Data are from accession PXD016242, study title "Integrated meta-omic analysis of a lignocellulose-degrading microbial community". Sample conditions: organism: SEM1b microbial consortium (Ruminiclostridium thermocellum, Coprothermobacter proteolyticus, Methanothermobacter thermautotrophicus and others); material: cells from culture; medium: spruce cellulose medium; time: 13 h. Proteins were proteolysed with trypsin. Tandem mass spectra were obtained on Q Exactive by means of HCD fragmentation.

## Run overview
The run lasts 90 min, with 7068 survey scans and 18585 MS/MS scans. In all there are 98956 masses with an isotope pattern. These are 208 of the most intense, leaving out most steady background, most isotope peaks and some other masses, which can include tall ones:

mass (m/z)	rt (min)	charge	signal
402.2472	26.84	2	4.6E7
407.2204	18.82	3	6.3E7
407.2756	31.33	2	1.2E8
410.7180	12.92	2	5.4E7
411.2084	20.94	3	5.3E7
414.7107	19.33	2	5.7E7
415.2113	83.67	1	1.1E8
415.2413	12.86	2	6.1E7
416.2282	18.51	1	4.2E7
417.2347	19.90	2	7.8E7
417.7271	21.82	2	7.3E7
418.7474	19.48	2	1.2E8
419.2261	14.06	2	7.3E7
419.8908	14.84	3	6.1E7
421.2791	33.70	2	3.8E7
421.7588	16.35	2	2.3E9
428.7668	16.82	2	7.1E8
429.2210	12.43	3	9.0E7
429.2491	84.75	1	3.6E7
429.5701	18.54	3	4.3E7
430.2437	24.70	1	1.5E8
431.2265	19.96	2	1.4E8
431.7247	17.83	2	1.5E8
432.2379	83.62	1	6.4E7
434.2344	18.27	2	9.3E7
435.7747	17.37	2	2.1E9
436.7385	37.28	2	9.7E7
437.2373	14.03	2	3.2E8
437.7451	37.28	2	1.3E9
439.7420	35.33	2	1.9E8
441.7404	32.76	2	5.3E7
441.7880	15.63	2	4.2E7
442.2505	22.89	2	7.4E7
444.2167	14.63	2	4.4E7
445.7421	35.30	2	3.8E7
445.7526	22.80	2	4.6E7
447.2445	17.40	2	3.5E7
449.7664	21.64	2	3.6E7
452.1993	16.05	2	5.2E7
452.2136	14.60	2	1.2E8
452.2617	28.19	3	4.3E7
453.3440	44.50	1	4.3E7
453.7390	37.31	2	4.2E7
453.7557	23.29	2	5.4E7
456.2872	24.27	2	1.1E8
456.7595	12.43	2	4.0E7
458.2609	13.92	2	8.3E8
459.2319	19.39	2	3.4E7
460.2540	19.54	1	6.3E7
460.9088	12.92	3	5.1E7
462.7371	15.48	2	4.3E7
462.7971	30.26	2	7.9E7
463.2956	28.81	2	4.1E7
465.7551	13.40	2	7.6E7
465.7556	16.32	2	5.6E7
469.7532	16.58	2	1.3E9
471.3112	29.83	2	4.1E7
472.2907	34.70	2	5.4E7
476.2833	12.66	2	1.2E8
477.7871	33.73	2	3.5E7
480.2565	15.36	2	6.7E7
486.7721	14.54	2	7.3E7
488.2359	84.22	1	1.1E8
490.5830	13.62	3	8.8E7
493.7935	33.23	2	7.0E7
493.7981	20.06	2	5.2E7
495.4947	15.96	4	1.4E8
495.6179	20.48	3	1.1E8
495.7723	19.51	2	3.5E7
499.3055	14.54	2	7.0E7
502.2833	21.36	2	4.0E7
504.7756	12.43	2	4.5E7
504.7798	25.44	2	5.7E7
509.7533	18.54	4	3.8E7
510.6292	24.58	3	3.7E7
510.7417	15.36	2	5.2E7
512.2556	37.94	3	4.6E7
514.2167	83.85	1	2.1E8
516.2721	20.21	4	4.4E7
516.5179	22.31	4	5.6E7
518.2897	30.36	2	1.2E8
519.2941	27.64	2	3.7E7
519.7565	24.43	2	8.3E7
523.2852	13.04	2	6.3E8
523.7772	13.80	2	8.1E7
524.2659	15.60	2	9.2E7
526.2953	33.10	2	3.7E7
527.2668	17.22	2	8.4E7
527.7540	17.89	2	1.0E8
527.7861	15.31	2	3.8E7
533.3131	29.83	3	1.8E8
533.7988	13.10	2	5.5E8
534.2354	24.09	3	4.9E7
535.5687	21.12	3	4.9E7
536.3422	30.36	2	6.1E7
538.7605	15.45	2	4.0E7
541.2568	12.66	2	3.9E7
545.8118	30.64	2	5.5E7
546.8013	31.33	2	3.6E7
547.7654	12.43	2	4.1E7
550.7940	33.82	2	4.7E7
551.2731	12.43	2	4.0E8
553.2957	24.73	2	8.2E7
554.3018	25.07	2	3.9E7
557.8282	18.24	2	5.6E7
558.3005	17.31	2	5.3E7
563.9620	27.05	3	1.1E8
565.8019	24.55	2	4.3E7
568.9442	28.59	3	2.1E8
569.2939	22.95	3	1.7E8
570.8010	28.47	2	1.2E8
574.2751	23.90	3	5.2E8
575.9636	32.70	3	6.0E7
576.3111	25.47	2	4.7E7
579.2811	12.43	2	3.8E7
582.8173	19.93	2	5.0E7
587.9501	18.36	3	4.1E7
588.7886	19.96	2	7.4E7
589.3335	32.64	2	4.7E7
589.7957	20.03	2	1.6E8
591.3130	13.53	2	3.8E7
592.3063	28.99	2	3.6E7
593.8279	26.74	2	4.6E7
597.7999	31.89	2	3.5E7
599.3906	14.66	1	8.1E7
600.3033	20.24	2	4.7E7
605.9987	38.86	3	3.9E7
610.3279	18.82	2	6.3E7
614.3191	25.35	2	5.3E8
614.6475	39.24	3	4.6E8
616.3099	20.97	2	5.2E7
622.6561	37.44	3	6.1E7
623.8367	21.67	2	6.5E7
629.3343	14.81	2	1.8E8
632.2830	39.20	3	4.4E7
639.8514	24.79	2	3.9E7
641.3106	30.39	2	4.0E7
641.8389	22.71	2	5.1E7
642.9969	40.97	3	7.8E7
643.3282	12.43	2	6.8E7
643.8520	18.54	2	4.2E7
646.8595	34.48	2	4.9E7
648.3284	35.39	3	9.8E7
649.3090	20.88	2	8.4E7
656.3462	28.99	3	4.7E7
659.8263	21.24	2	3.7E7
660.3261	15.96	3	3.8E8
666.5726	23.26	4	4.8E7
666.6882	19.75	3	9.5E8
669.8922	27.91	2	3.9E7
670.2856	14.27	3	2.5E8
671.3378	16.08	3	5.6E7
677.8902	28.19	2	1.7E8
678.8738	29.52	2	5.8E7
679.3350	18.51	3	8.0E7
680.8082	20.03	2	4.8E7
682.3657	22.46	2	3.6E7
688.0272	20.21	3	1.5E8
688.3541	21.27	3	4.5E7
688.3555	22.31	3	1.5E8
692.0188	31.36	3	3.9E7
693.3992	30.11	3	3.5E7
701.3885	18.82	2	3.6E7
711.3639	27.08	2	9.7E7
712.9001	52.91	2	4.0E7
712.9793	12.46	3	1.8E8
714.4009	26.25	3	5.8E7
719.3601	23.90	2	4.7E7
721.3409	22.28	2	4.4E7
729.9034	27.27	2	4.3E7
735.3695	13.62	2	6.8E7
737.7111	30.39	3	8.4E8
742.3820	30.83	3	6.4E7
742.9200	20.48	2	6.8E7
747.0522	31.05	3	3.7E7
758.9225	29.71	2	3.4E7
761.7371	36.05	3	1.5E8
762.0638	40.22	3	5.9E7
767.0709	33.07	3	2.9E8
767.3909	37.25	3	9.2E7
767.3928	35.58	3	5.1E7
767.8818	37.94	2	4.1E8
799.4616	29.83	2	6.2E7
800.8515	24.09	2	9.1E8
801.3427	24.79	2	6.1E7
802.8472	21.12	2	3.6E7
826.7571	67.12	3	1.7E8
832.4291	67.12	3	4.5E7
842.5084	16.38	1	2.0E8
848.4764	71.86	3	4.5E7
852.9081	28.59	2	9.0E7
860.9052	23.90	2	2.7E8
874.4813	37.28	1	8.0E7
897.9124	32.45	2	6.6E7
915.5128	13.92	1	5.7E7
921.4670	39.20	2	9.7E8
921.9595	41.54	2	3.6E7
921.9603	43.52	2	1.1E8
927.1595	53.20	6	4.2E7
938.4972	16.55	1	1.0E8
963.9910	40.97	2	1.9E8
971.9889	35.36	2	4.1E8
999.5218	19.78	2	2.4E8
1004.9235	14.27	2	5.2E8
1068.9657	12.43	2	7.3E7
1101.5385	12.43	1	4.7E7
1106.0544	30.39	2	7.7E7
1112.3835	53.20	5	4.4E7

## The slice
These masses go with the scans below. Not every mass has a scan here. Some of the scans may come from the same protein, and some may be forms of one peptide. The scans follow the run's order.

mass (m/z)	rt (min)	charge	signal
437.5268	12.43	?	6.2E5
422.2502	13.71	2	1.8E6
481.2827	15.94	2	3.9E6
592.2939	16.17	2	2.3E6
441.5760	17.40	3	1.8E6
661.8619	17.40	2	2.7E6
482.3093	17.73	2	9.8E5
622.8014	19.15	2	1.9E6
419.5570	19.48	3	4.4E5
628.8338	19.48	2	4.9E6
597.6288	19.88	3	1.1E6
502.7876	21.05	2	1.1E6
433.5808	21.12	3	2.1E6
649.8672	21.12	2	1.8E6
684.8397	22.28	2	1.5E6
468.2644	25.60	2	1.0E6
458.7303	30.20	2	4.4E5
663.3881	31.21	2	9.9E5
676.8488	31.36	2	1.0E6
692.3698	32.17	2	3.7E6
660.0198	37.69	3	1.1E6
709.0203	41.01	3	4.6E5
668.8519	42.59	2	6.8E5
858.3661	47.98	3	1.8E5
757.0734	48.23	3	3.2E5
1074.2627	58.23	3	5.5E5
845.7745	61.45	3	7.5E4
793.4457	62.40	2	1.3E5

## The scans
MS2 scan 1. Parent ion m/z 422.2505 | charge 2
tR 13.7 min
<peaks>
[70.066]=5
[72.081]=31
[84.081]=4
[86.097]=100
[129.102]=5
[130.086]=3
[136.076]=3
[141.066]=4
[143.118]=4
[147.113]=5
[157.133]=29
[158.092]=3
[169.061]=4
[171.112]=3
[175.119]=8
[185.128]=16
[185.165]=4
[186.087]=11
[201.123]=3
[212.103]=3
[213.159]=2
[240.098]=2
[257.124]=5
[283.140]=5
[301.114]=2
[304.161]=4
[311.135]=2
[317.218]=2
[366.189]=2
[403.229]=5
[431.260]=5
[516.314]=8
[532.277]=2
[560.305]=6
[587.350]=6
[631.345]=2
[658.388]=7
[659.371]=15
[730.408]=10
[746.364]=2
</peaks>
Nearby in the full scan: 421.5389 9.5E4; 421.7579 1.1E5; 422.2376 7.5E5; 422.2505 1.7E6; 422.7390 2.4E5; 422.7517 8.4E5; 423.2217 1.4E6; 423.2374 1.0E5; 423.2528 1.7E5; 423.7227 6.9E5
Potential peptides: {"LAVENGIK": "99%"}
Fragment ions: imm. V = 72.081, imm. K-NH3 = 84.081, imm. L/I = 86.097, y(1)-H2O = 129.102, y(1)-NH3 = 130.086, internal-AV-CO = 143.118, y(1) = 147.113, a(2) = 157.133, internal-AV = 171.112, b(2) = 185.128, internal-ENG = 301.114, y(3) = 317.218, y(4) = 431.260, y(5) = 560.305, y(6) = 659.371, y(7) = 730.408

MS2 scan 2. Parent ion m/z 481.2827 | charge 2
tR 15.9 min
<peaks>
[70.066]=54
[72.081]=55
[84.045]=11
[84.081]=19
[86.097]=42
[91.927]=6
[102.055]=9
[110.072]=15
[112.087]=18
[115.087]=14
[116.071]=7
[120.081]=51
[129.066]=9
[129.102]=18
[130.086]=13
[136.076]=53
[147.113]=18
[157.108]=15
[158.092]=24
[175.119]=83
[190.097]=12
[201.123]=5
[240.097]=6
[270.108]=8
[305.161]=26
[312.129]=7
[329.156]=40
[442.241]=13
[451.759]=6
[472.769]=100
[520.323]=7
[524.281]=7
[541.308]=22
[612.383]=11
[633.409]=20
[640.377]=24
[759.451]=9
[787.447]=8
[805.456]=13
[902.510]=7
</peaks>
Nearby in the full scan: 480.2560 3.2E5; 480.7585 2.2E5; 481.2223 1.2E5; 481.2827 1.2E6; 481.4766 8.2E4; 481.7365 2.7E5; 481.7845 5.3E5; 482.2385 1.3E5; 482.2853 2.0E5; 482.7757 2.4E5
Potential peptides: {"RGDIVVFR": "99%"}
Fragment ions: imm. V = 72.081, imm. L/I = 86.097, imm. R-NH3 = 112.087, imm. F = 120.081, y(1)-H2O = 157.108, y(1)-NH3 = 158.092, y(1) = 175.119, y(2)-NH3 = 305.161, b(3)-NH3 = 312.129, b(3) = 329.156, b(4) = 442.241, precursor-NH3++ = 472.769, y(4) = 520.323, b(5)-NH3 = 524.281, b(5) = 541.308, a(6) = 612.383, y(5) = 633.409, b(6) = 640.377, a(7) = 759.451, b(7) = 787.447, y(7) = 805.456

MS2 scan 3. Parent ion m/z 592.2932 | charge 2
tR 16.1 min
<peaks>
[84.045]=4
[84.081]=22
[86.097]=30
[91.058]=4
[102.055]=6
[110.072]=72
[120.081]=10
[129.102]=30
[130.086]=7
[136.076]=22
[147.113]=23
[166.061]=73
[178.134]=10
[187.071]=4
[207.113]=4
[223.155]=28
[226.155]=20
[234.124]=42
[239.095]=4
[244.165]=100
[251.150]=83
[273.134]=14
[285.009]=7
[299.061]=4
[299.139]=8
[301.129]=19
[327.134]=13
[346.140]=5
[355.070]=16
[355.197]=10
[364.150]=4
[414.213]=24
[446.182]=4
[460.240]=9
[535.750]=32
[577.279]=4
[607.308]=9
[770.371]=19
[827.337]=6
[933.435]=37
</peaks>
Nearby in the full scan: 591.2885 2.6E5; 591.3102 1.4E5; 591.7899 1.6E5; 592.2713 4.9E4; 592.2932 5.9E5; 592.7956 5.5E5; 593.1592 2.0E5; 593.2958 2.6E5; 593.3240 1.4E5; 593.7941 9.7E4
Potential peptides: {"IHYYFSEPK": "99%"}
Fragment ions: imm. E-H2O = 84.045, imm. K-NH3 = 84.081, imm. L/I = 86.097, imm. E = 102.055, imm. H = 110.072, imm. F = 120.081, y(1)-H2O = 129.102, y(1)-NH3 = 130.086, imm. Y = 136.076, y(1) = 147.113, a(2) = 223.155, y(2)-H2O = 226.155, y(2) = 244.165, b(2) = 251.150, internal-HY-CO = 273.134, internal-YY-CO = 299.139, internal-HY = 301.129, internal-YY = 327.134, internal-FSE-H2O = 346.140, y(3)-H2O = 355.197, internal-FSE = 364.150, b(3) = 414.213, y(4) = 460.240, y(8)++ = 535.750, b(4) = 577.279, y(5) = 607.308, y(6) = 770.371, y(7) = 933.435

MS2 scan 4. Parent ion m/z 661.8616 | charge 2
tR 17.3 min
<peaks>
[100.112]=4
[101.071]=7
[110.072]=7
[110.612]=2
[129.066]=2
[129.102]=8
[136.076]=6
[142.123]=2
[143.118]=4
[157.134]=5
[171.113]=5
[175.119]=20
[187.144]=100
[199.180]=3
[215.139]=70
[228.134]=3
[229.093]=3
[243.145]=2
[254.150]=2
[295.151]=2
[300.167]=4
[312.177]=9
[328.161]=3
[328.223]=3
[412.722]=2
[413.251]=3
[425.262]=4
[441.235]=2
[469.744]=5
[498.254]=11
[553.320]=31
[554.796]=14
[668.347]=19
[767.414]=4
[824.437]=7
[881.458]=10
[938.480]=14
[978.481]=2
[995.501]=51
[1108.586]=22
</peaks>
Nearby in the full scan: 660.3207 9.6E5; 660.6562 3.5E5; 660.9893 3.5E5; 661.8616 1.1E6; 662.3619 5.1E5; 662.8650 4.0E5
Potential peptides: {"TLLGGGGVDGAIHR": "99%"}
Fragment ions: internal-GA-CO = 101.071, imm. H = 110.072, internal-GA = 129.066, internal-LG-CO = 143.118, internal-LG = 171.113, y(1) = 175.119, a(2) = 187.144, b(2) = 215.139, internal-LGG = 228.134, internal-GGGG = 229.093, y(2)-NH3 = 295.151, y(2) = 312.177, b(3) = 328.223, y(8)++ = 412.722, y(3) = 425.262, y(9)++ = 441.235, y(10)++ = 469.744, y(11)++ = 498.254, y(5) = 553.320, y(12)++ = 554.796, y(6) = 668.347, y(7) = 767.414, y(8) = 824.437, y(9) = 881.458, y(10) = 938.480, y(11)-NH3 = 978.481, y(11) = 995.501, y(12) = 1108.586

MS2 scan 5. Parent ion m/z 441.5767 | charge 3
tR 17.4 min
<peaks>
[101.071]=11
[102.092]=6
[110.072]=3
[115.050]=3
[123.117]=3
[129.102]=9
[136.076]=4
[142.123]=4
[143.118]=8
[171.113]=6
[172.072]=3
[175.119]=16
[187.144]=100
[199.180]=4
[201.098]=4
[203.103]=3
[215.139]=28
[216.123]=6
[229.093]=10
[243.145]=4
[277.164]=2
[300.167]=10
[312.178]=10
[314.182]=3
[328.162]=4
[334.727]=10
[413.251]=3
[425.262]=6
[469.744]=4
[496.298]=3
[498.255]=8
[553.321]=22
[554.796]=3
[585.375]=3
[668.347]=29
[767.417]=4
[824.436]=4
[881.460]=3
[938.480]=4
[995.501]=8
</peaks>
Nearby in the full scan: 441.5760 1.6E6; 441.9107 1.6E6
Same neutral mass as scan 4, in a different charge state and at about the same time. The peaks in common include that scan's y(7), y(8), y(9), y(10), y(10)++, y(11), y(11)++ and y(12)++.
Potential peptides: {"TLLGGGGVDGAIHR": "99%"}
Fragment ions: imm. H = 110.072, internal-GG = 115.050, internal-LG-CO = 143.118, internal-LG = 171.113, internal-GGG = 172.072, y(1) = 175.119, a(2) = 187.144, b(2) = 215.139, internal-GGGG = 229.093, y(5)++ = 277.164, y(2) = 312.178, y(3) = 425.262, y(10)++ = 469.744, y(4) = 496.298, y(11)++ = 498.255, y(5) = 553.321, y(12)++ = 554.796, y(6) = 668.347, y(7) = 767.417, y(8) = 824.436, y(9) = 881.460, y(10) = 938.480, y(11) = 995.501

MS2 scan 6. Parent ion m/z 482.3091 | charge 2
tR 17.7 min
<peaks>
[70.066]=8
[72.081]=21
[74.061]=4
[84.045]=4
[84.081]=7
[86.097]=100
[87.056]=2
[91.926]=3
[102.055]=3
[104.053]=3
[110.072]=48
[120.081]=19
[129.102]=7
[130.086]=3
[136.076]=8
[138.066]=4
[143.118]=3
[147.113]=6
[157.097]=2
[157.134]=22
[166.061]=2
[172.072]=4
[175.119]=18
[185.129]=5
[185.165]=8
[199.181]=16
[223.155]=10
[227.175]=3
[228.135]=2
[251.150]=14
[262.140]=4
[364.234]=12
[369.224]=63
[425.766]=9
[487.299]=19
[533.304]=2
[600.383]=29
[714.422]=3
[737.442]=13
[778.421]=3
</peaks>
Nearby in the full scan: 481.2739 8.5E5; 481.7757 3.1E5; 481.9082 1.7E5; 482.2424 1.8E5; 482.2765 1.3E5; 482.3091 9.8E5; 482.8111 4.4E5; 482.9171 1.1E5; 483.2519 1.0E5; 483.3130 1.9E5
Potential peptides: {"LLHLNVVR": "98%"}
Fragment ions: imm. V = 72.081, imm. L/I = 86.097, imm. N = 87.056, imm. H = 110.072, y(1) = 175.119, a(2) = 199.181, internal-LH-CO = 223.155, b(2) = 227.175, internal-LN = 228.135, internal-LH = 251.150, b(3) = 364.234, y(6)++ = 369.224, y(7)++ = 425.766, y(4) = 487.299, y(5) = 600.383, y(6) = 737.442

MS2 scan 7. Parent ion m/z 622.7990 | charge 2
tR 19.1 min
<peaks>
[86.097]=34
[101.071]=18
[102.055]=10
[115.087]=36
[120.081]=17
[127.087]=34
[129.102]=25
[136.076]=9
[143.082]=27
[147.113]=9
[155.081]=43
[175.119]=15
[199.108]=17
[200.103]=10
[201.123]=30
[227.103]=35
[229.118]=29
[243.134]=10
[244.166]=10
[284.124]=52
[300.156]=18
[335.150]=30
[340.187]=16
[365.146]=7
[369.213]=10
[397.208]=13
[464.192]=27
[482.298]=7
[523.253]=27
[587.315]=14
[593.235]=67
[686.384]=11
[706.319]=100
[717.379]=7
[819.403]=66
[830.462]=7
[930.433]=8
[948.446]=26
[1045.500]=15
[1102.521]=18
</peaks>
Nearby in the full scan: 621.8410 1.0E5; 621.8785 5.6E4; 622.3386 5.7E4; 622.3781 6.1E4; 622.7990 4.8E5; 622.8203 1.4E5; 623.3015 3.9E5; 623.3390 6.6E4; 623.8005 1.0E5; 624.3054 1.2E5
Potential peptides: {"AAGPELLEEC[+57.0215]R": "99%"}
Fragment ions: imm. L/I = 86.097, imm. E = 102.055, a(2) = 115.087, internal-GP-CO = 127.087, b(2) = 143.082, internal-GP = 155.081, y(1) = 175.119, internal-PE-CO = 199.108, b(3) = 200.103, internal-PE = 227.103, internal-EL = 243.134, internal-GPE = 284.124, y(2) = 335.150, internal-PEL = 340.187, internal-GPEL = 397.208, y(3) = 464.192, y(8)++ = 523.253, y(4) = 593.235, y(5) = 706.319, y(6) = 819.403, y(7)-H2O = 930.433, y(7) = 948.446, y(8) = 1045.500, y(9) = 1102.521

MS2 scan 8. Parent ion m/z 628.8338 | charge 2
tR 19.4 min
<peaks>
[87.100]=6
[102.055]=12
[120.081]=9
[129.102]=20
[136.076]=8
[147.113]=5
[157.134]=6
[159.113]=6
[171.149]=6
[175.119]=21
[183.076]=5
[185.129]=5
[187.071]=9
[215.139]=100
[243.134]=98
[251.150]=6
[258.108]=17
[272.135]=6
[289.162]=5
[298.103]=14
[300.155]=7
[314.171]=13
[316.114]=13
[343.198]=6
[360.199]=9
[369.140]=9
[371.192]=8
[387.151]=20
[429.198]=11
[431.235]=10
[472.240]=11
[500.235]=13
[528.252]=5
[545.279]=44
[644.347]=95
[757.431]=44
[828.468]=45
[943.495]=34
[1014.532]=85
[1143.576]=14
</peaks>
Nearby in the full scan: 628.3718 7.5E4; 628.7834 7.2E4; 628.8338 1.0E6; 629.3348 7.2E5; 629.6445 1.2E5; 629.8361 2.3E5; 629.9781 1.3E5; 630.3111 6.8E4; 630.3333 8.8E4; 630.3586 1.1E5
Potential peptides: {"IEADAIVNAANR": "99%"}
Fragment ions: imm. E = 102.055, internal-AI-CO = 157.134, y(1) = 175.119, internal-AI = 185.129, internal-AD = 187.071, a(2) = 215.139, b(2) = 243.134, internal-ADA = 258.108, y(2)-NH3 = 272.135, y(2) = 289.162, internal-EAD-H2O = 298.103, internal-DAI = 300.155, b(3) = 314.171, internal-EAD = 316.114, y(3) = 360.199, internal-ADAI = 371.192, internal-EADA = 387.151, b(4) = 429.198, y(4) = 431.235, a(5) = 472.240, b(5) = 500.235, y(5)-NH3 = 528.252, y(5) = 545.279, y(6) = 644.347, y(7) = 757.431, y(8) = 828.468, y(9) = 943.495, y(10) = 1014.532, y(11) = 1143.576

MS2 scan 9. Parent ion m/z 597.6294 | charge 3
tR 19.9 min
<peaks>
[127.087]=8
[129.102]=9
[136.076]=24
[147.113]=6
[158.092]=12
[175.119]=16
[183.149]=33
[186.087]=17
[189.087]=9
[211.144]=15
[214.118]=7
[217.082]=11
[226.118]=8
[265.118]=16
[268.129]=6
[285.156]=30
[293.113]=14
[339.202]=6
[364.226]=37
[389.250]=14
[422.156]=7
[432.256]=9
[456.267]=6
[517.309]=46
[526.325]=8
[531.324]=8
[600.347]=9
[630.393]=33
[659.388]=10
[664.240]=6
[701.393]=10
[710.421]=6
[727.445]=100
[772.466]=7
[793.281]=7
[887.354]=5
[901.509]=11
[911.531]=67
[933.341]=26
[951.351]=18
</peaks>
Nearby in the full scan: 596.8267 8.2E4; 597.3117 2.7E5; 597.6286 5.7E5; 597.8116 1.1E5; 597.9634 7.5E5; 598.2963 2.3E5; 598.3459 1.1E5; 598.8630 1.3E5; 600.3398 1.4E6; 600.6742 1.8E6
Potential peptides: {"SEM[+15.9949]YHEGTIPLQTLR": "99%"}
Fragment ions: imm. Y = 136.076, y(1)-NH3 = 158.092, y(1) = 175.119, internal-IP-CO = 183.149, a(2) = 189.087, internal-IP = 211.144, b(2) = 217.082, internal-PLQ = 339.202, y(6)++ = 364.226, y(3) = 389.250, y(4) = 517.309, y(5) = 630.393, b(5) = 664.240, y(6)-NH3 = 710.421, y(6) = 727.445, b(6) = 793.281, b(8)-CH4SO = 887.354, b(8)-H2O = 933.341, b(8) = 951.351
Probably mixed in: YEELQVTVGR/2 at m/z 597.31, with b(2) = 293.113, b(3) = 422.156, y(4) = 432.256, y(5) = 531.324, y(6) = 659.388, y(7) = 772.466, y(8) = 901.509

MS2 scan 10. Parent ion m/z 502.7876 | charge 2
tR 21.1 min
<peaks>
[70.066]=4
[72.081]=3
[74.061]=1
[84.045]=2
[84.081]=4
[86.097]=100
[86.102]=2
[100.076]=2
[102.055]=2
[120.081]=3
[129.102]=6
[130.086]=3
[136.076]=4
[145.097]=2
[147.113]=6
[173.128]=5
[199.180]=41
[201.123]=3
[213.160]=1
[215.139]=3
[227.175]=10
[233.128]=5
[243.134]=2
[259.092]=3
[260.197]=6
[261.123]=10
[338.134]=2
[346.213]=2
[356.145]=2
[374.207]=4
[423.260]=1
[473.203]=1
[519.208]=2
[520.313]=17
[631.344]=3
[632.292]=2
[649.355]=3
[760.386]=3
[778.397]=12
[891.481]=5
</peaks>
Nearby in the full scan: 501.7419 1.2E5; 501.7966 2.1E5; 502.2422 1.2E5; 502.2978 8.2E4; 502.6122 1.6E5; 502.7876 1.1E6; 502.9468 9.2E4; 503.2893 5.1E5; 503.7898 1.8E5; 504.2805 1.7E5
Potential peptides: {"LLEEPYIK": "99%"}
Fragment ions: imm. P = 70.066, imm. E-H2O = 84.045, imm. K-NH3 = 84.081, imm. L/I = 86.097, imm. E = 102.055, y(1)-H2O = 129.102, y(1)-NH3 = 130.086, imm. Y = 136.076, y(1) = 147.113, a(2) = 199.180, internal-LE-CO = 215.139, b(2) = 227.175, internal-PY-CO = 233.128, internal-LE = 243.134, internal-EE = 259.092, y(2) = 260.197, internal-PY = 261.123, internal-EEP-H2O = 338.134, internal-EEP = 356.145, internal-PYI = 374.207, y(3) = 423.260, internal-EEPY = 519.208, y(4) = 520.313, y(5)-H2O = 631.344, y(5) = 649.355, y(6)-H2O = 760.386, y(6) = 778.397, y(7) = 891.481

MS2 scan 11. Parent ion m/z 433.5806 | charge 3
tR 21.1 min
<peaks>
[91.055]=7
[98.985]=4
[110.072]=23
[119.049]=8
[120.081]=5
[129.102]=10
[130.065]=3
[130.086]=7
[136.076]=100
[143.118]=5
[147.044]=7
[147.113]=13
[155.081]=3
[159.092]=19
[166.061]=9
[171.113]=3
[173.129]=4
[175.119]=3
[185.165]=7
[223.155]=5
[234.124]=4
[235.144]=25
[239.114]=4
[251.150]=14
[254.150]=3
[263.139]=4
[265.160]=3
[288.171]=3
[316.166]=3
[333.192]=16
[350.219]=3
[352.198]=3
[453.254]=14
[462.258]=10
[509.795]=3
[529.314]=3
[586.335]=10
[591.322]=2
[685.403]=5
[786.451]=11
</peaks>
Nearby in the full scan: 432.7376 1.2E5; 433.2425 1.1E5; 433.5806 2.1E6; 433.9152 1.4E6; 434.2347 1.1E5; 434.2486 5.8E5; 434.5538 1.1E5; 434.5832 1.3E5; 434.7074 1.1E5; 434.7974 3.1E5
Potential peptides: {"YVIHTVGPVWK": "99%"}
Fragment ions: imm. H = 110.072, y(1)-H2O = 129.102, y(1)-NH3 = 130.086, imm. Y = 136.076, y(1) = 147.113, internal-GP = 155.081, imm. W = 159.092, internal-IH-CO = 223.155, a(2) = 235.144, internal-HT = 239.114, internal-IH = 251.150, internal-VGP = 254.150, b(2) = 263.139, y(4)++ = 265.160, y(2)-NH3 = 316.166, y(2) = 333.192, internal-VIH = 350.219, internal-IHT = 352.198, y(8)-H2O++ = 453.254, y(8)++ = 462.258, y(9)-H2O++ = 509.795, y(4) = 529.314, y(5) = 586.335, y(6) = 685.403, y(7) = 786.451

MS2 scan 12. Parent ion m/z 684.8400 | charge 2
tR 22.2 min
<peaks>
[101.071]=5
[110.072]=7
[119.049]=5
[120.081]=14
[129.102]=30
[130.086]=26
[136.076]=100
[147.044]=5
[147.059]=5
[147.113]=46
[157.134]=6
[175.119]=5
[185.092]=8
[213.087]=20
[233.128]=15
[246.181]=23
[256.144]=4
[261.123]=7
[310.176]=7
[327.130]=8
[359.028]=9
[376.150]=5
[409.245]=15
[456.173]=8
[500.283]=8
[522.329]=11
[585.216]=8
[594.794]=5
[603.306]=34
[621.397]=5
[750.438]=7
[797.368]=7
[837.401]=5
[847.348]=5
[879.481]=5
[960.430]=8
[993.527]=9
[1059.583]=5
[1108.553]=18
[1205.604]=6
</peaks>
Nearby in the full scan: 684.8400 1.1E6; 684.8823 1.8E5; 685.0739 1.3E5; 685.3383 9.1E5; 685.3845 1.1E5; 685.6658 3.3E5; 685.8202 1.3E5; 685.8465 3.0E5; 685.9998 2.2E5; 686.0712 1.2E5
Potential peptides: {"YPDNEEVLYVK": "99%"}
Fragment ions: y(1)-H2O = 129.102, y(1)-NH3 = 130.086, imm. Y = 136.076, y(1) = 147.113, internal-PD-CO = 185.092, internal-PD = 213.087, a(2) = 233.128, y(2) = 246.181, b(2) = 261.123, internal-PDN = 327.130, b(3) = 376.150, y(3) = 409.245, internal-PDNE = 456.173, y(4) = 522.329, internal-PDNEE = 585.216, y(10)-NH3++ = 594.794, y(10)++ = 603.306, y(5) = 621.397, y(6) = 750.438, b(7) = 847.348, y(7) = 879.481, b(8) = 960.430, y(8) = 993.527, y(9) = 1108.553, y(10) = 1205.604

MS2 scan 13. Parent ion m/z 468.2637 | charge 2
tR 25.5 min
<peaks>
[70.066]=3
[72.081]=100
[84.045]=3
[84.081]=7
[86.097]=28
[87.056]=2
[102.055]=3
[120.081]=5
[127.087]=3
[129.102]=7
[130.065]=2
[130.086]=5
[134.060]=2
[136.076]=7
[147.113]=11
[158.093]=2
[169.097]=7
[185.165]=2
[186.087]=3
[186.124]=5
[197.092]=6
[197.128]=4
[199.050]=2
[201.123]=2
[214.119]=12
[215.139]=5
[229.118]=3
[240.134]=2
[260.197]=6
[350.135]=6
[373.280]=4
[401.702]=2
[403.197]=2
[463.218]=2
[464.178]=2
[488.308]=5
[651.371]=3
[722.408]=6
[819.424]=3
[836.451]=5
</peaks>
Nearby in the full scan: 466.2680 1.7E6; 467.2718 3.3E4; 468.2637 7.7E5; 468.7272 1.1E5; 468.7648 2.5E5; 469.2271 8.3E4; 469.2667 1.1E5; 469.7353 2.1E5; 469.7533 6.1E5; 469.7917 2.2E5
Potential peptides: {"VNAYDLLK": "99%"}
Fragment ions: imm. V = 72.081, imm. K-NH3 = 84.081, imm. L/I = 86.097, imm. N = 87.056, y(1)-H2O = 129.102, y(1)-NH3 = 130.086, imm. Y = 136.076, y(1) = 147.113, internal-NA-CO = 158.093, internal-NA = 186.087, a(2) = 186.124, b(2)-NH3 = 197.092, internal-DL-CO = 201.123, b(2) = 214.119, internal-DL = 229.118, y(2) = 260.197, internal-AYD = 350.135, y(3) = 373.280, internal-AYDL = 463.218, internal-NAYD = 464.178, y(4) = 488.308, y(5) = 651.371, y(6) = 722.408, y(7)-NH3 = 819.424, y(7) = 836.451

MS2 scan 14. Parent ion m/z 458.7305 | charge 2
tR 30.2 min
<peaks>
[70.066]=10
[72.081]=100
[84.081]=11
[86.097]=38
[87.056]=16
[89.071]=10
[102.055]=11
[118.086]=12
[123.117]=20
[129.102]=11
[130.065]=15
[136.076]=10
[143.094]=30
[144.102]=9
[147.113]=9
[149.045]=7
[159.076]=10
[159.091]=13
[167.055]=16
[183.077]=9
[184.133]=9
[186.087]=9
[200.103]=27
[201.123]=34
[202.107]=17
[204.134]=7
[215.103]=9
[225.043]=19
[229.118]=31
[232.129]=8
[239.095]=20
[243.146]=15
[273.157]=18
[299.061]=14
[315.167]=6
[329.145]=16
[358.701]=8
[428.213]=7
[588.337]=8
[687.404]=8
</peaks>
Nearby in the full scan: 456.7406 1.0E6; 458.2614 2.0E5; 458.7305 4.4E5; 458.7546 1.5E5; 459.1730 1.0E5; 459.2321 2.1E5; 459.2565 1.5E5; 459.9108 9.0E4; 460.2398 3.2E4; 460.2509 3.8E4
Potential peptides: {"AQEVWANV": "98%"}
Fragment ions: imm. V = 72.081, imm. N = 87.056, imm. E = 102.055, y(1) = 118.086, imm. W = 159.091, b(2)-NH3 = 183.077, b(2) = 200.103, y(2)-NH3 = 215.103, y(2) = 232.129, b(3) = 329.145, b(4) = 428.213

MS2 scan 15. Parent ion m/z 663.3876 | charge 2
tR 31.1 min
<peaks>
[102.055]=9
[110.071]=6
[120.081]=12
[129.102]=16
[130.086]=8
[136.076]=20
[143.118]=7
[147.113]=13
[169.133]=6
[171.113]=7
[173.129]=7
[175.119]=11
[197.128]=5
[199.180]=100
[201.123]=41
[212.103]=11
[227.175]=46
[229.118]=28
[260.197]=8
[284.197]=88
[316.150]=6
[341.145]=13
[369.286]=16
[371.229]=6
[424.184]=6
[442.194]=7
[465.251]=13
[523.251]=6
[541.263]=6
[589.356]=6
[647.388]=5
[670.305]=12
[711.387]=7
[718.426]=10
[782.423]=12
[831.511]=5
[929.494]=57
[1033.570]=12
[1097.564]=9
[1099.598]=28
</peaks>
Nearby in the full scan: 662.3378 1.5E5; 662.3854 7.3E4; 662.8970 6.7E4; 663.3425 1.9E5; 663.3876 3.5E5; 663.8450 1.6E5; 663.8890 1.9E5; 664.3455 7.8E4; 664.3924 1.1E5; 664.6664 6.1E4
Potential peptides: {"IIGLPNETVEIK": "99%"}
Fragment ions: imm. E = 102.055, y(1)-H2O = 129.102, y(1)-NH3 = 130.086, internal-IG-CO = 143.118, y(1) = 147.113, internal-IG = 171.113, internal-TV-CO = 173.129, a(2) = 199.180, internal-TV = 201.123, internal-PN = 212.103, b(2) = 227.175, internal-VE = 229.118, y(2) = 260.197, b(3) = 284.197, internal-PNE = 341.145, y(3)-H2O = 371.229, internal-PNET = 442.194, y(8)++ = 465.251, internal-PNETV = 541.263, y(5) = 589.356, internal-PNETVE = 670.305, y(8) = 929.494, y(10) = 1099.598

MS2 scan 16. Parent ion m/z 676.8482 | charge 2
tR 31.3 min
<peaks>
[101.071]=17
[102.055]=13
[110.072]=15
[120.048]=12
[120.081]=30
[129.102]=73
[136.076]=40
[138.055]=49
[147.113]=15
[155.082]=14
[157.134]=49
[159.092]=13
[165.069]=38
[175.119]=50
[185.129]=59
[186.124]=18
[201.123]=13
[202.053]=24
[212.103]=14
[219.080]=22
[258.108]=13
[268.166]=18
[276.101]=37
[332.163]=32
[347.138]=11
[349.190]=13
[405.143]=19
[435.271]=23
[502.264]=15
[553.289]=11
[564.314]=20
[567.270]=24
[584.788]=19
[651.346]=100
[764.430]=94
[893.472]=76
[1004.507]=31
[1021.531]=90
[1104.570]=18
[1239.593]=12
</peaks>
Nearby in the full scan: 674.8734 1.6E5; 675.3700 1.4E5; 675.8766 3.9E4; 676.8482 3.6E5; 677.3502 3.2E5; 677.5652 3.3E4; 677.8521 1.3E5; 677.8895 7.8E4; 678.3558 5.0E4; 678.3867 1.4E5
Potential peptides: {"IAM[+15.9949]QEISEFLR": "99%"}
Fragment ions: imm. Q = 101.071, imm. E = 102.055, imm. F = 120.081, a(2) = 157.134, y(1) = 175.119, b(2) = 185.129, internal-IS = 201.123, internal-AM[+15.9949] = 219.080, internal-QE = 258.108, b(3)-CH4SO = 268.166, internal-M[+15.9949]Q = 276.101, b(3) = 332.163, internal-AM[+15.9949]Q = 347.138, internal-M[+15.9949]QE = 405.143, y(3) = 435.271, y(8)-H2O++ = 502.264, y(4) = 564.314, y(9)++ = 584.788, y(5) = 651.346, y(6) = 764.430, y(7) = 893.472, y(8)-NH3 = 1004.507, y(8) = 1021.531, y(9)-CH4SO = 1104.570, y(10) = 1239.593

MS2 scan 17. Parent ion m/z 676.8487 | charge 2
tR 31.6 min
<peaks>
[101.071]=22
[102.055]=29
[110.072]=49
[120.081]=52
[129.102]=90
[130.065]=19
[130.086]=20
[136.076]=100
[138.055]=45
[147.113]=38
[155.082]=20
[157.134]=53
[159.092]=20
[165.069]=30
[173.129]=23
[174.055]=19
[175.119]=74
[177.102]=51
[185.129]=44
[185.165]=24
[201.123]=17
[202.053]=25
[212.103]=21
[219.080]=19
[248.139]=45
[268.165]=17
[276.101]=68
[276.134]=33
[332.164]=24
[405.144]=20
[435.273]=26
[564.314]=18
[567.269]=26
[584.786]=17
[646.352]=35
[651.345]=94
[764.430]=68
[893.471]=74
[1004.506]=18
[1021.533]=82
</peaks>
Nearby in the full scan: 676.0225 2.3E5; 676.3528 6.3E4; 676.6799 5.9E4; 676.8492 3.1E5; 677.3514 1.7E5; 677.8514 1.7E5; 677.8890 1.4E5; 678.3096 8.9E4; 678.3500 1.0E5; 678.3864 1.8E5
Same precursor as scan 16 and at about the same time. The peaks in common include that scan's y(1), y(3), y(4), y(5), y(6), y(7), y(8) and y(9)++.
Potential peptides: {"IAM[+15.9949]QEISEFLR": "99%"}
Fragment ions: imm. Q = 101.071, imm. E = 102.055, imm. F = 120.081, a(2) = 157.134, internal-IS-CO = 173.129, y(1) = 175.119, b(2) = 185.129, internal-IS = 201.123, internal-AM[+15.9949] = 219.080, b(3)-CH4SO = 268.165, internal-M[+15.9949]Q = 276.101, b(3) = 332.164, internal-M[+15.9949]QE = 405.144, y(3) = 435.273, y(4) = 564.314, y(9)++ = 584.786, y(5) = 651.345, y(6) = 764.430, y(7) = 893.471, y(8)-NH3 = 1004.506, y(8) = 1021.533

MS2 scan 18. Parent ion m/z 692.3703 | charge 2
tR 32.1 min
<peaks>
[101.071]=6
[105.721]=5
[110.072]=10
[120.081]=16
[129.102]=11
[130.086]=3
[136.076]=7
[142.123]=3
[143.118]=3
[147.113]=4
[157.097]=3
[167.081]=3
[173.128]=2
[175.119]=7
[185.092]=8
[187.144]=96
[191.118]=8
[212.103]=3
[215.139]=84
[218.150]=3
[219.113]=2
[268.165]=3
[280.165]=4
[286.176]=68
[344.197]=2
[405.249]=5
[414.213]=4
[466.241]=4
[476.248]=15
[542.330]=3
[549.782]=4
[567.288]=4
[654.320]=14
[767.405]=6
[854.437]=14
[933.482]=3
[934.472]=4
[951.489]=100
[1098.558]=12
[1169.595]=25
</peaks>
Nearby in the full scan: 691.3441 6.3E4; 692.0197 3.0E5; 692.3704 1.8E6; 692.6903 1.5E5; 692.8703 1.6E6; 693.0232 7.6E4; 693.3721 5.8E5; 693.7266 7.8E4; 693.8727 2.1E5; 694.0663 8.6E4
Potential peptides: {"TIAFPSISTGAYR": "99%"}
Fragment ions: imm. F = 120.081, imm. Y = 136.076, internal-PS-CO = 157.097, internal-PS-H2O = 167.081, y(1) = 175.119, internal-PS = 185.092, a(2) = 187.144, internal-AF-CO = 191.118, b(2) = 215.139, internal-AF = 219.113, b(3)-H2O = 268.165, b(3) = 286.176, y(4) = 466.241, y(9)++ = 476.248, y(10)++ = 549.782, y(5) = 567.288, y(6) = 654.320, y(7) = 767.405, y(8) = 854.437, y(9)-H2O = 933.482, y(9) = 951.489, y(10) = 1098.558, y(11) = 1169.595

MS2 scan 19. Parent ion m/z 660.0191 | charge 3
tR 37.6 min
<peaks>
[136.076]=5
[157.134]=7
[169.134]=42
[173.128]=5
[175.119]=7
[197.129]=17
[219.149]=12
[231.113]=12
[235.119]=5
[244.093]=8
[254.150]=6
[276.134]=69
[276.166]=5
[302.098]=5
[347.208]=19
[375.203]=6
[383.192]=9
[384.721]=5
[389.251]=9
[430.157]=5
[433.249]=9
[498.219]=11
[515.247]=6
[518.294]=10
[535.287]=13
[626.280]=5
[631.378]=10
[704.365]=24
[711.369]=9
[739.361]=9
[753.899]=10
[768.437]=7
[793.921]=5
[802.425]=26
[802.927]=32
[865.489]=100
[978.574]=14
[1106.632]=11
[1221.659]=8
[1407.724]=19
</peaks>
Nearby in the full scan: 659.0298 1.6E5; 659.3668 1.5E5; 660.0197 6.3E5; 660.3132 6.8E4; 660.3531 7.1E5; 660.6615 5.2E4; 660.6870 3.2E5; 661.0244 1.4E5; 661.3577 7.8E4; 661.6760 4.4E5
Potential peptides: {"AGFVPVGEDQLPHLELTR": "99%"}
Fragment ions: internal-VP-CO = 169.134, y(1) = 175.119, internal-VP = 197.129, internal-PH = 235.119, internal-DQ = 244.093, internal-PVG = 254.150, b(3) = 276.134, y(2) = 276.166, internal-GED = 302.098, a(4) = 347.208, b(4) = 375.203, internal-PVGE = 383.192, y(6)++ = 384.721, y(3) = 389.251, internal-GEDQ = 430.157, y(7)++ = 433.249, internal-PVGED = 498.219, y(4) = 518.294, internal-PVGEDQ = 626.280, y(5) = 631.378, y(12)++ = 704.365, y(13)++ = 753.899, y(6) = 768.437, y(14)++ = 802.425, y(14)++ M+1 = 802.927, y(7) = 865.489, y(8) = 978.574, y(9) = 1106.632, y(10) = 1221.659, y(12) = 1407.724

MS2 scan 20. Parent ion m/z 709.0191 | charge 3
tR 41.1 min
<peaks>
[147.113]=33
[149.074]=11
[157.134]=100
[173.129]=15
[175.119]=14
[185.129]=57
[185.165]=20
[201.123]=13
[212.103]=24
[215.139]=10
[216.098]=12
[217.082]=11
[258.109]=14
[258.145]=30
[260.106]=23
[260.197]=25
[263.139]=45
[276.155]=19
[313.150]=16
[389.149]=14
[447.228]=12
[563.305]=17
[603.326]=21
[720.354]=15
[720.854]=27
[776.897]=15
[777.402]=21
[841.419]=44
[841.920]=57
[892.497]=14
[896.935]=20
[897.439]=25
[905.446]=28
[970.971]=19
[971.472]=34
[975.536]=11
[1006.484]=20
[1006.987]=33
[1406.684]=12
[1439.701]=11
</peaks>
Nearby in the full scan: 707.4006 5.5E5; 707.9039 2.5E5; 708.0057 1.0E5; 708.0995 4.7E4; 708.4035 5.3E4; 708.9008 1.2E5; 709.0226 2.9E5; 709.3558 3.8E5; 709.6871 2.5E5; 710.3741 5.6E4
Potential peptides: {"IAMQEISEFLREDSSIEK": "99%"}
Fragment ions: y(1) = 147.113, a(2) = 157.134, internal-IS-CO = 173.129, b(2) = 185.129, internal-IS = 201.123, internal-SE = 217.082, internal-QE = 258.109, y(2)-H2O = 258.145, internal-MQ = 260.106, y(2) = 276.155, internal-MQE = 389.149, y(5) = 563.305, y(12)++ = 720.354, y(13)++ = 776.897, y(13)++ M+1 = 777.402, y(14)++ = 841.419, y(14)++ M+1 = 841.920, y(15)-NH3++ = 896.935, y(15)-NH3++ M+1 = 897.439, y(15)++ = 905.446, y(16)++ = 970.971, y(16)++ M+1 = 971.472, y(17)++ = 1006.484, y(17)++ M+1 = 1006.987, y(12) = 1439.701

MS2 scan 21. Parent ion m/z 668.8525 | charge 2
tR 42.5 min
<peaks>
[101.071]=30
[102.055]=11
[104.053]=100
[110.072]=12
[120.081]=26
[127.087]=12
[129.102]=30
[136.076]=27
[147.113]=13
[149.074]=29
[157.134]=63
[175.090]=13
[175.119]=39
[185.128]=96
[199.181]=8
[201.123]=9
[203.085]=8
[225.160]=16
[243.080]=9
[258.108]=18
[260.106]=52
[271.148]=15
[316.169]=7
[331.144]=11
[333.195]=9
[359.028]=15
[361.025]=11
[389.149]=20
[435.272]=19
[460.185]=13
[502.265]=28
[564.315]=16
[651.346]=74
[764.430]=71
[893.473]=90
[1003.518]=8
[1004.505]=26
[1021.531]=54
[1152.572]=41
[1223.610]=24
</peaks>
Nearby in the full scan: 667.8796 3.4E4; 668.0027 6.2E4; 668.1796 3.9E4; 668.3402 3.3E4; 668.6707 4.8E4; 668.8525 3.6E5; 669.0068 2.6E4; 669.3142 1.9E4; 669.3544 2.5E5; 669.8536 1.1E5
Against scan 16, the neutral mass is about 15.99 Da lighter. The peaks in common include that scan's b(2), y(1), y(3), y(4), y(5), y(6), y(7) and y(8). Moved by the same mass: scan 16's b(3) to 316.169, y(10) to 1223.610.
Potential peptides: {"IAMQEISEFLR": "99%"}
Fragment ions: imm. Q = 101.071, imm. E = 102.055, imm. M = 104.053, imm. F = 120.081, a(2) = 157.134, internal-AM-CO = 175.090, y(1) = 175.119, b(2) = 185.128, internal-IS = 201.123, internal-AM = 203.085, internal-QE = 258.108, internal-MQ = 260.106, b(3) = 316.169, internal-AMQ = 331.144, internal-MQE = 389.149, y(3) = 435.272, internal-AMQE = 460.185, y(8)-H2O++ = 502.265, y(4) = 564.315, y(5) = 651.346, y(6) = 764.430, y(7) = 893.473, y(8)-H2O = 1003.518, y(8)-NH3 = 1004.505, y(8) = 1021.531, y(9) = 1152.572, y(10) = 1223.610

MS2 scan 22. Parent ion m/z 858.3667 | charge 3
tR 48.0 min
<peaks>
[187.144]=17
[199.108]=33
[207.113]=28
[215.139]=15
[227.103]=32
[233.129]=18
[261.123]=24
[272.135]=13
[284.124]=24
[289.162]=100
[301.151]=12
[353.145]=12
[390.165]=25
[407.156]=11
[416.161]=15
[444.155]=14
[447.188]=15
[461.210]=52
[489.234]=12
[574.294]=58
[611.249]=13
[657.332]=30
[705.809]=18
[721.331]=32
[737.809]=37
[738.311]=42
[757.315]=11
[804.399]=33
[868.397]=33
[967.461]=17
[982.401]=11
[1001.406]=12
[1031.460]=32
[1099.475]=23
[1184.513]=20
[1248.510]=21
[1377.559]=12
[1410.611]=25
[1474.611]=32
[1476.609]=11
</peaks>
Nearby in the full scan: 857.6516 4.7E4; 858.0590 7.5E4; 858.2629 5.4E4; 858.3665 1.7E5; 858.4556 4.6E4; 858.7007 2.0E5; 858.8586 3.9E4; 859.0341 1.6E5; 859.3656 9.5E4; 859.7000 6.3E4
Potential peptides: {"AYGDFGPYEVPEGC[+57.0215]YFM[+15.9949]LGDNR": "99%"}
Fragment ions: internal-PE-CO = 199.108, a(2) = 207.113, internal-PE = 227.103, internal-PY-CO = 233.129, internal-PY = 261.123, y(2)-NH3 = 272.135, internal-PEG = 284.124, y(2) = 289.162, internal-PYE = 390.165, b(4) = 407.156, internal-PEGC[+57.0215] = 444.155, internal-GPYE = 447.188, y(4) = 461.210, internal-PYEV = 489.234, y(5) = 574.294, b(6) = 611.249, y(6)-CH4SO = 657.332, y(12)-CH4SO++ = 705.809, y(6) = 721.331, y(12)++ = 737.809, y(12)++ M+1 = 738.311, y(7)-CH4SO = 804.399, y(7) = 868.397, y(8)-CH4SO = 967.461, b(9)-H2O = 982.401, y(8) = 1031.460, b(10) = 1099.475, y(10)-CH4SO = 1184.513, y(10) = 1248.510, y(11) = 1377.559, y(12)-CH4SO = 1410.611, y(12) = 1474.611

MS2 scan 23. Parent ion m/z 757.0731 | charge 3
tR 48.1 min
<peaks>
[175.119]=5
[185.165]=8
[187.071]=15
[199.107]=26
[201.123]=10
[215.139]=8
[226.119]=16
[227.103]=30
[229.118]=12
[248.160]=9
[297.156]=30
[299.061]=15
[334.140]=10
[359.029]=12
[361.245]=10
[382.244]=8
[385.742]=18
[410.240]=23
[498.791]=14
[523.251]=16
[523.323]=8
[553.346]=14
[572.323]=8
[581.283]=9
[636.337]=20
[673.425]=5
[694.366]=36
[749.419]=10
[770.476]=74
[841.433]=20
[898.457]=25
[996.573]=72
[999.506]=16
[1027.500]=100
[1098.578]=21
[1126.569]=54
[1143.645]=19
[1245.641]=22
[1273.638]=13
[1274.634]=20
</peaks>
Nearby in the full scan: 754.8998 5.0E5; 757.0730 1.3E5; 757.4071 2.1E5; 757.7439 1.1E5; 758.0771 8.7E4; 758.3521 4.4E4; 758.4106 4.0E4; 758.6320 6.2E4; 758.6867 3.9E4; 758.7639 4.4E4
Potential peptides: {"RFNYLFGEVFPEPQAILTK": "99%"}
Fragment ions: internal-GE = 187.071, internal-PE-CO = 199.107, internal-EV-CO = 201.123, internal-LT = 215.139, internal-PQ = 226.119, internal-PE = 227.103, internal-EV = 229.118, y(2) = 248.160, internal-PQA = 297.156, internal-FGE = 334.140, y(3) = 361.245, y(7)++ = 385.742, internal-PQAI = 410.240, y(9)++ = 498.791, internal-PEPQA = 523.251, internal-PQAIL = 523.323, y(10)++ = 572.323, b(4) = 581.283, internal-PEPQAI = 636.337, y(6) = 673.425, b(5) = 694.366, y(7) = 770.476, b(6) = 841.433, b(7) = 898.457, y(9) = 996.573, a(8) = 999.506, b(8) = 1027.500, a(9) = 1098.578, b(9) = 1126.569, y(10) = 1143.645, a(10) = 1245.641, b(10) = 1273.638, b(10) M+1 = 1274.634

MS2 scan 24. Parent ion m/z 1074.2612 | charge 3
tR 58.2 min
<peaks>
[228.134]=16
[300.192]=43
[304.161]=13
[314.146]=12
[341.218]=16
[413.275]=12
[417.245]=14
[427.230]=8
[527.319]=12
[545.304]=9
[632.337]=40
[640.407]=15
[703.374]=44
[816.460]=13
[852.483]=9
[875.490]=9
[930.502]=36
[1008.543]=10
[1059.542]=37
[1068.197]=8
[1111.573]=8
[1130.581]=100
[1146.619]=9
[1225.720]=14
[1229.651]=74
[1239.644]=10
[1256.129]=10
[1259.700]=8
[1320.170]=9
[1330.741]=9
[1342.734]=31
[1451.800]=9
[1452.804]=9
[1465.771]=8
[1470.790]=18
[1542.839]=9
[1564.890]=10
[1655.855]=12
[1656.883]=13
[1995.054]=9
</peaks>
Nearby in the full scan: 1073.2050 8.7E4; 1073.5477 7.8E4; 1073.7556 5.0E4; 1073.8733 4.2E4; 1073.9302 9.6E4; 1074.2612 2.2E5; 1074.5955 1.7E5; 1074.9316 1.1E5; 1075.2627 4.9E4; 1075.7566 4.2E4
Potential peptides: {"QVSINVIEIKNPDIDAQLVAENIASQLER isolated at M+1": "70%", "QVSIN[+0.9840]VIEIKNPDIDAQLVAENIASQLER": "10%", "QVSINVIEIKN[+0.9840]PDIDAQLVAENIASQLER": "5%"}
Fragment ions for the leading candidate: b(2) = 228.134, internal-VSI = 300.192, y(2) = 304.161, internal-QLV = 341.218, y(3) = 417.245, y(4) = 545.304, y(5) = 632.337, y(6) = 703.374, y(7) = 816.460, y(8) = 930.502, y(9) = 1059.542, y(10) = 1130.581, y(11) = 1229.651, y(12) = 1342.734, y(13) = 1470.790

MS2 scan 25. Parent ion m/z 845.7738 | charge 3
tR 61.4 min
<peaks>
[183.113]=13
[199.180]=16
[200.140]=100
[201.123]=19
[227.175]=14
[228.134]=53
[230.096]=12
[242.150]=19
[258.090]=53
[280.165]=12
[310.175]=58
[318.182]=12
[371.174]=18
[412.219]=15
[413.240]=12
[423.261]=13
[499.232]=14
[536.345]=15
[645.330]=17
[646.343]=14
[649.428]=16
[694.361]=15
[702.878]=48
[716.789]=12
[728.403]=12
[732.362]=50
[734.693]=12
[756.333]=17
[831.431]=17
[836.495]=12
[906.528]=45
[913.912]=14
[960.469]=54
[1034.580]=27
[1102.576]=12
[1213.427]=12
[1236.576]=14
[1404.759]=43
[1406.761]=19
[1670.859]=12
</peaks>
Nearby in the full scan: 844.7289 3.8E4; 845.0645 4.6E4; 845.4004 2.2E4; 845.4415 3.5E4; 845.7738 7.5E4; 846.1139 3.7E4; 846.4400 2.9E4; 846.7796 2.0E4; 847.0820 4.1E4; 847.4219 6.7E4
Potential peptides: {"NITTYGFLGYPC[+57.0215]LQAADILIYK isolated at M+1": "90%"}
Fragment ions: internal-IL-CO = 199.180, a(2) = 200.140, internal-IL = 227.175, b(2) = 228.134, internal-PC[+57.0215]-CO = 230.096, internal-LQ = 242.150, internal-PC[+57.0215] = 258.090, y(2) = 310.175, internal-GFL = 318.182, internal-PC[+57.0215]L = 371.174, b(4)-H2O = 412.219, internal-ADIL = 413.240, y(3) = 423.261, internal-PC[+57.0215]LQ = 499.232, y(4) = 536.345, y(5) = 649.428, y(12)-NH3++ = 694.361, y(12)++ = 702.878, y(8) = 906.528, y(9) = 1034.580, y(12) = 1404.759

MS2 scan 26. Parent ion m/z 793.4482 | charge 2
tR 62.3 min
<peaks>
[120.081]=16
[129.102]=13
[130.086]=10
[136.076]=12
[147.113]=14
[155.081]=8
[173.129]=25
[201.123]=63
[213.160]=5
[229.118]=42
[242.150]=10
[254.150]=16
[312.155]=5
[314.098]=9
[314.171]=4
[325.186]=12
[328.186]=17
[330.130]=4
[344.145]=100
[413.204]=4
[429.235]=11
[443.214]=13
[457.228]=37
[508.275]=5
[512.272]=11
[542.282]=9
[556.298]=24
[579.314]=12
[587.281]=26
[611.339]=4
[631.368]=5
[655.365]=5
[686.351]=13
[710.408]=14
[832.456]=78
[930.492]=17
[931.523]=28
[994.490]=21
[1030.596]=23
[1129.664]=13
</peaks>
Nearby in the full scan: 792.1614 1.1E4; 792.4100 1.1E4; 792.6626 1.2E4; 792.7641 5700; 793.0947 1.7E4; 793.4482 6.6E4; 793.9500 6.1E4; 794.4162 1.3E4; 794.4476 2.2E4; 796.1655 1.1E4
Potential peptides: {"DIDLVVVPGVAFDVK": "99%"}
Fragment ions: imm. F = 120.081, y(1)-H2O = 129.102, y(1)-NH3 = 130.086, y(1) = 147.113, internal-PG = 155.081, a(2) = 201.123, internal-LV = 213.160, b(2) = 229.118, internal-VPG = 254.150, internal-PGVA = 325.186, internal-DLV = 328.186, b(3) = 344.145, a(4) = 429.235, b(4) = 457.228, y(4) = 508.275, b(5) = 556.298, y(5) = 579.314, internal-PGVAFD = 587.281, b(6) = 655.365, y(8) = 832.456, y(9) = 931.523, y(10) = 1030.596, y(11) = 1129.664

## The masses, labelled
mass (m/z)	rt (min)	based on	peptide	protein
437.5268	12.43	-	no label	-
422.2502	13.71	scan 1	LAVENGIK	Appr-1-p processing domain protein (A3DH36)
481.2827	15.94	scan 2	RGDIVVFR	Signal peptidase I (A3DCA9)
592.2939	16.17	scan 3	IHYYFSEPK	Signal peptidase I (A3DCA9)
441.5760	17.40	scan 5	TLLGGGGVDGAIHR	Appr-1-p processing domain protein (A3DH36)
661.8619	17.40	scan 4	TLLGGGGVDGAIHR	Appr-1-p processing domain protein (A3DH36)
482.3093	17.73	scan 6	LLHLNVVR	rplD
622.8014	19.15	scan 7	AAGPELLEEC[+57.0215]R	Appr-1-p processing domain protein (A3DH36)
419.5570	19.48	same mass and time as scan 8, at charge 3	IEADAIVNAANR	Appr-1-p processing domain protein (A3DH36)
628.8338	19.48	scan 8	IEADAIVNAANR	Appr-1-p processing domain protein (A3DH36)
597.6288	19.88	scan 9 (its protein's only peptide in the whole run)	SEM[+15.9949]YHEGTIPLQTLR	rpsC (rests on one peptide)
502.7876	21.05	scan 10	LLEEPYIK	Signal peptidase I (A3DCA9)
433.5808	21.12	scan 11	YVIHTVGPVWK	Appr-1-p processing domain protein (A3DH36)
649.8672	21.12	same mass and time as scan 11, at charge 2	YVIHTVGPVWK	Appr-1-p processing domain protein (A3DH36)
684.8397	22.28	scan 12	YPDNEEVLYVK	Signal peptidase I (A3DCA9)
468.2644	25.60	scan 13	VNAYDLLK	rplD
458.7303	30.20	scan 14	AQEVWANV	rplD
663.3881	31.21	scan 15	IIGLPNETVEIK	Signal peptidase I (A3DCA9)
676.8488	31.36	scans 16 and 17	IAM[+15.9949]QEISEFLR	Appr-1-p processing domain protein (A3DH36)
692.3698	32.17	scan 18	TIAFPSISTGAYR	Appr-1-p processing domain protein (A3DH36)
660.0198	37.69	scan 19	AGFVPVGEDQLPHLELTR	trpS
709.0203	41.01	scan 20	IAMQEISEFLREDSSIEK	Appr-1-p processing domain protein (A3DH36)
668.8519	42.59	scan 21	IAMQEISEFLR	Appr-1-p processing domain protein (A3DH36)
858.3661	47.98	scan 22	AYGDFGPYEVPEGC[+57.0215]YFM[+15.9949]LGDNR	Signal peptidase I (A3DCA9)
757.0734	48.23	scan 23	RFNYLFGEVFPEPQAILTK	trpS
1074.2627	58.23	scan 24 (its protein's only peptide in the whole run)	QVSINVIEIKNPDIDAQLVAENIASQLER isolated at M+1 (uncertain)	rpsC (rests on one peptide)
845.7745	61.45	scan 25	NITTYGFLGYPC[+57.0215]LQAADILIYK isolated at M+1	trpS
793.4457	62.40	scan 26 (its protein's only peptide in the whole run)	DIDLVVVPGVAFDVK	5-formyltetrahydrofolate cyclo-ligase (A3DEZ8) (rests on one peptide)

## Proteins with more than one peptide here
- Scans 1, 4, 5, 7, 8, 11, 16, 17, 18, 20 and 21: 8 peptides of Appr-1-p processing domain protein (Cthe_2058, A3DH36, Acetivibrio thermocellus). These scans cover residues 14-50, 72-82, 102-122 and 131-148 of its 175 residues.
- Scans 2, 3, 10, 12, 15 and 22: 6 peptides of Signal peptidase I (Cthe_0350, A3DCA9, Acetivibrio thermocellus). These scans cover residues 77-104, 106-117, 127-134 and 137-158 of its 193 residues.
- Scans 6, 13 and 14: 3 peptides of Large ribosomal subunit protein uL4 (rplD, B5Y986, Coprothermobacter proteolyticus). These scans cover residues 31-38, 180-187 and 201-208 of its 208 residues.
- Scans 9 and 24: 2 peptides of Small ribosomal subunit protein uS3 (rpsC, F4LSU1, Tepidanaerobacter acetatoxydans). These scans cover residues 97-125 and 164-178 of its 231 residues.
- Scans 19, 23 and 25: 3 peptides of Tryptophan--tRNA ligase (trpS, A3DD92, Acetivibrio thermocellus). These scans cover residues 122-161 and 166-184 of its 329 residues.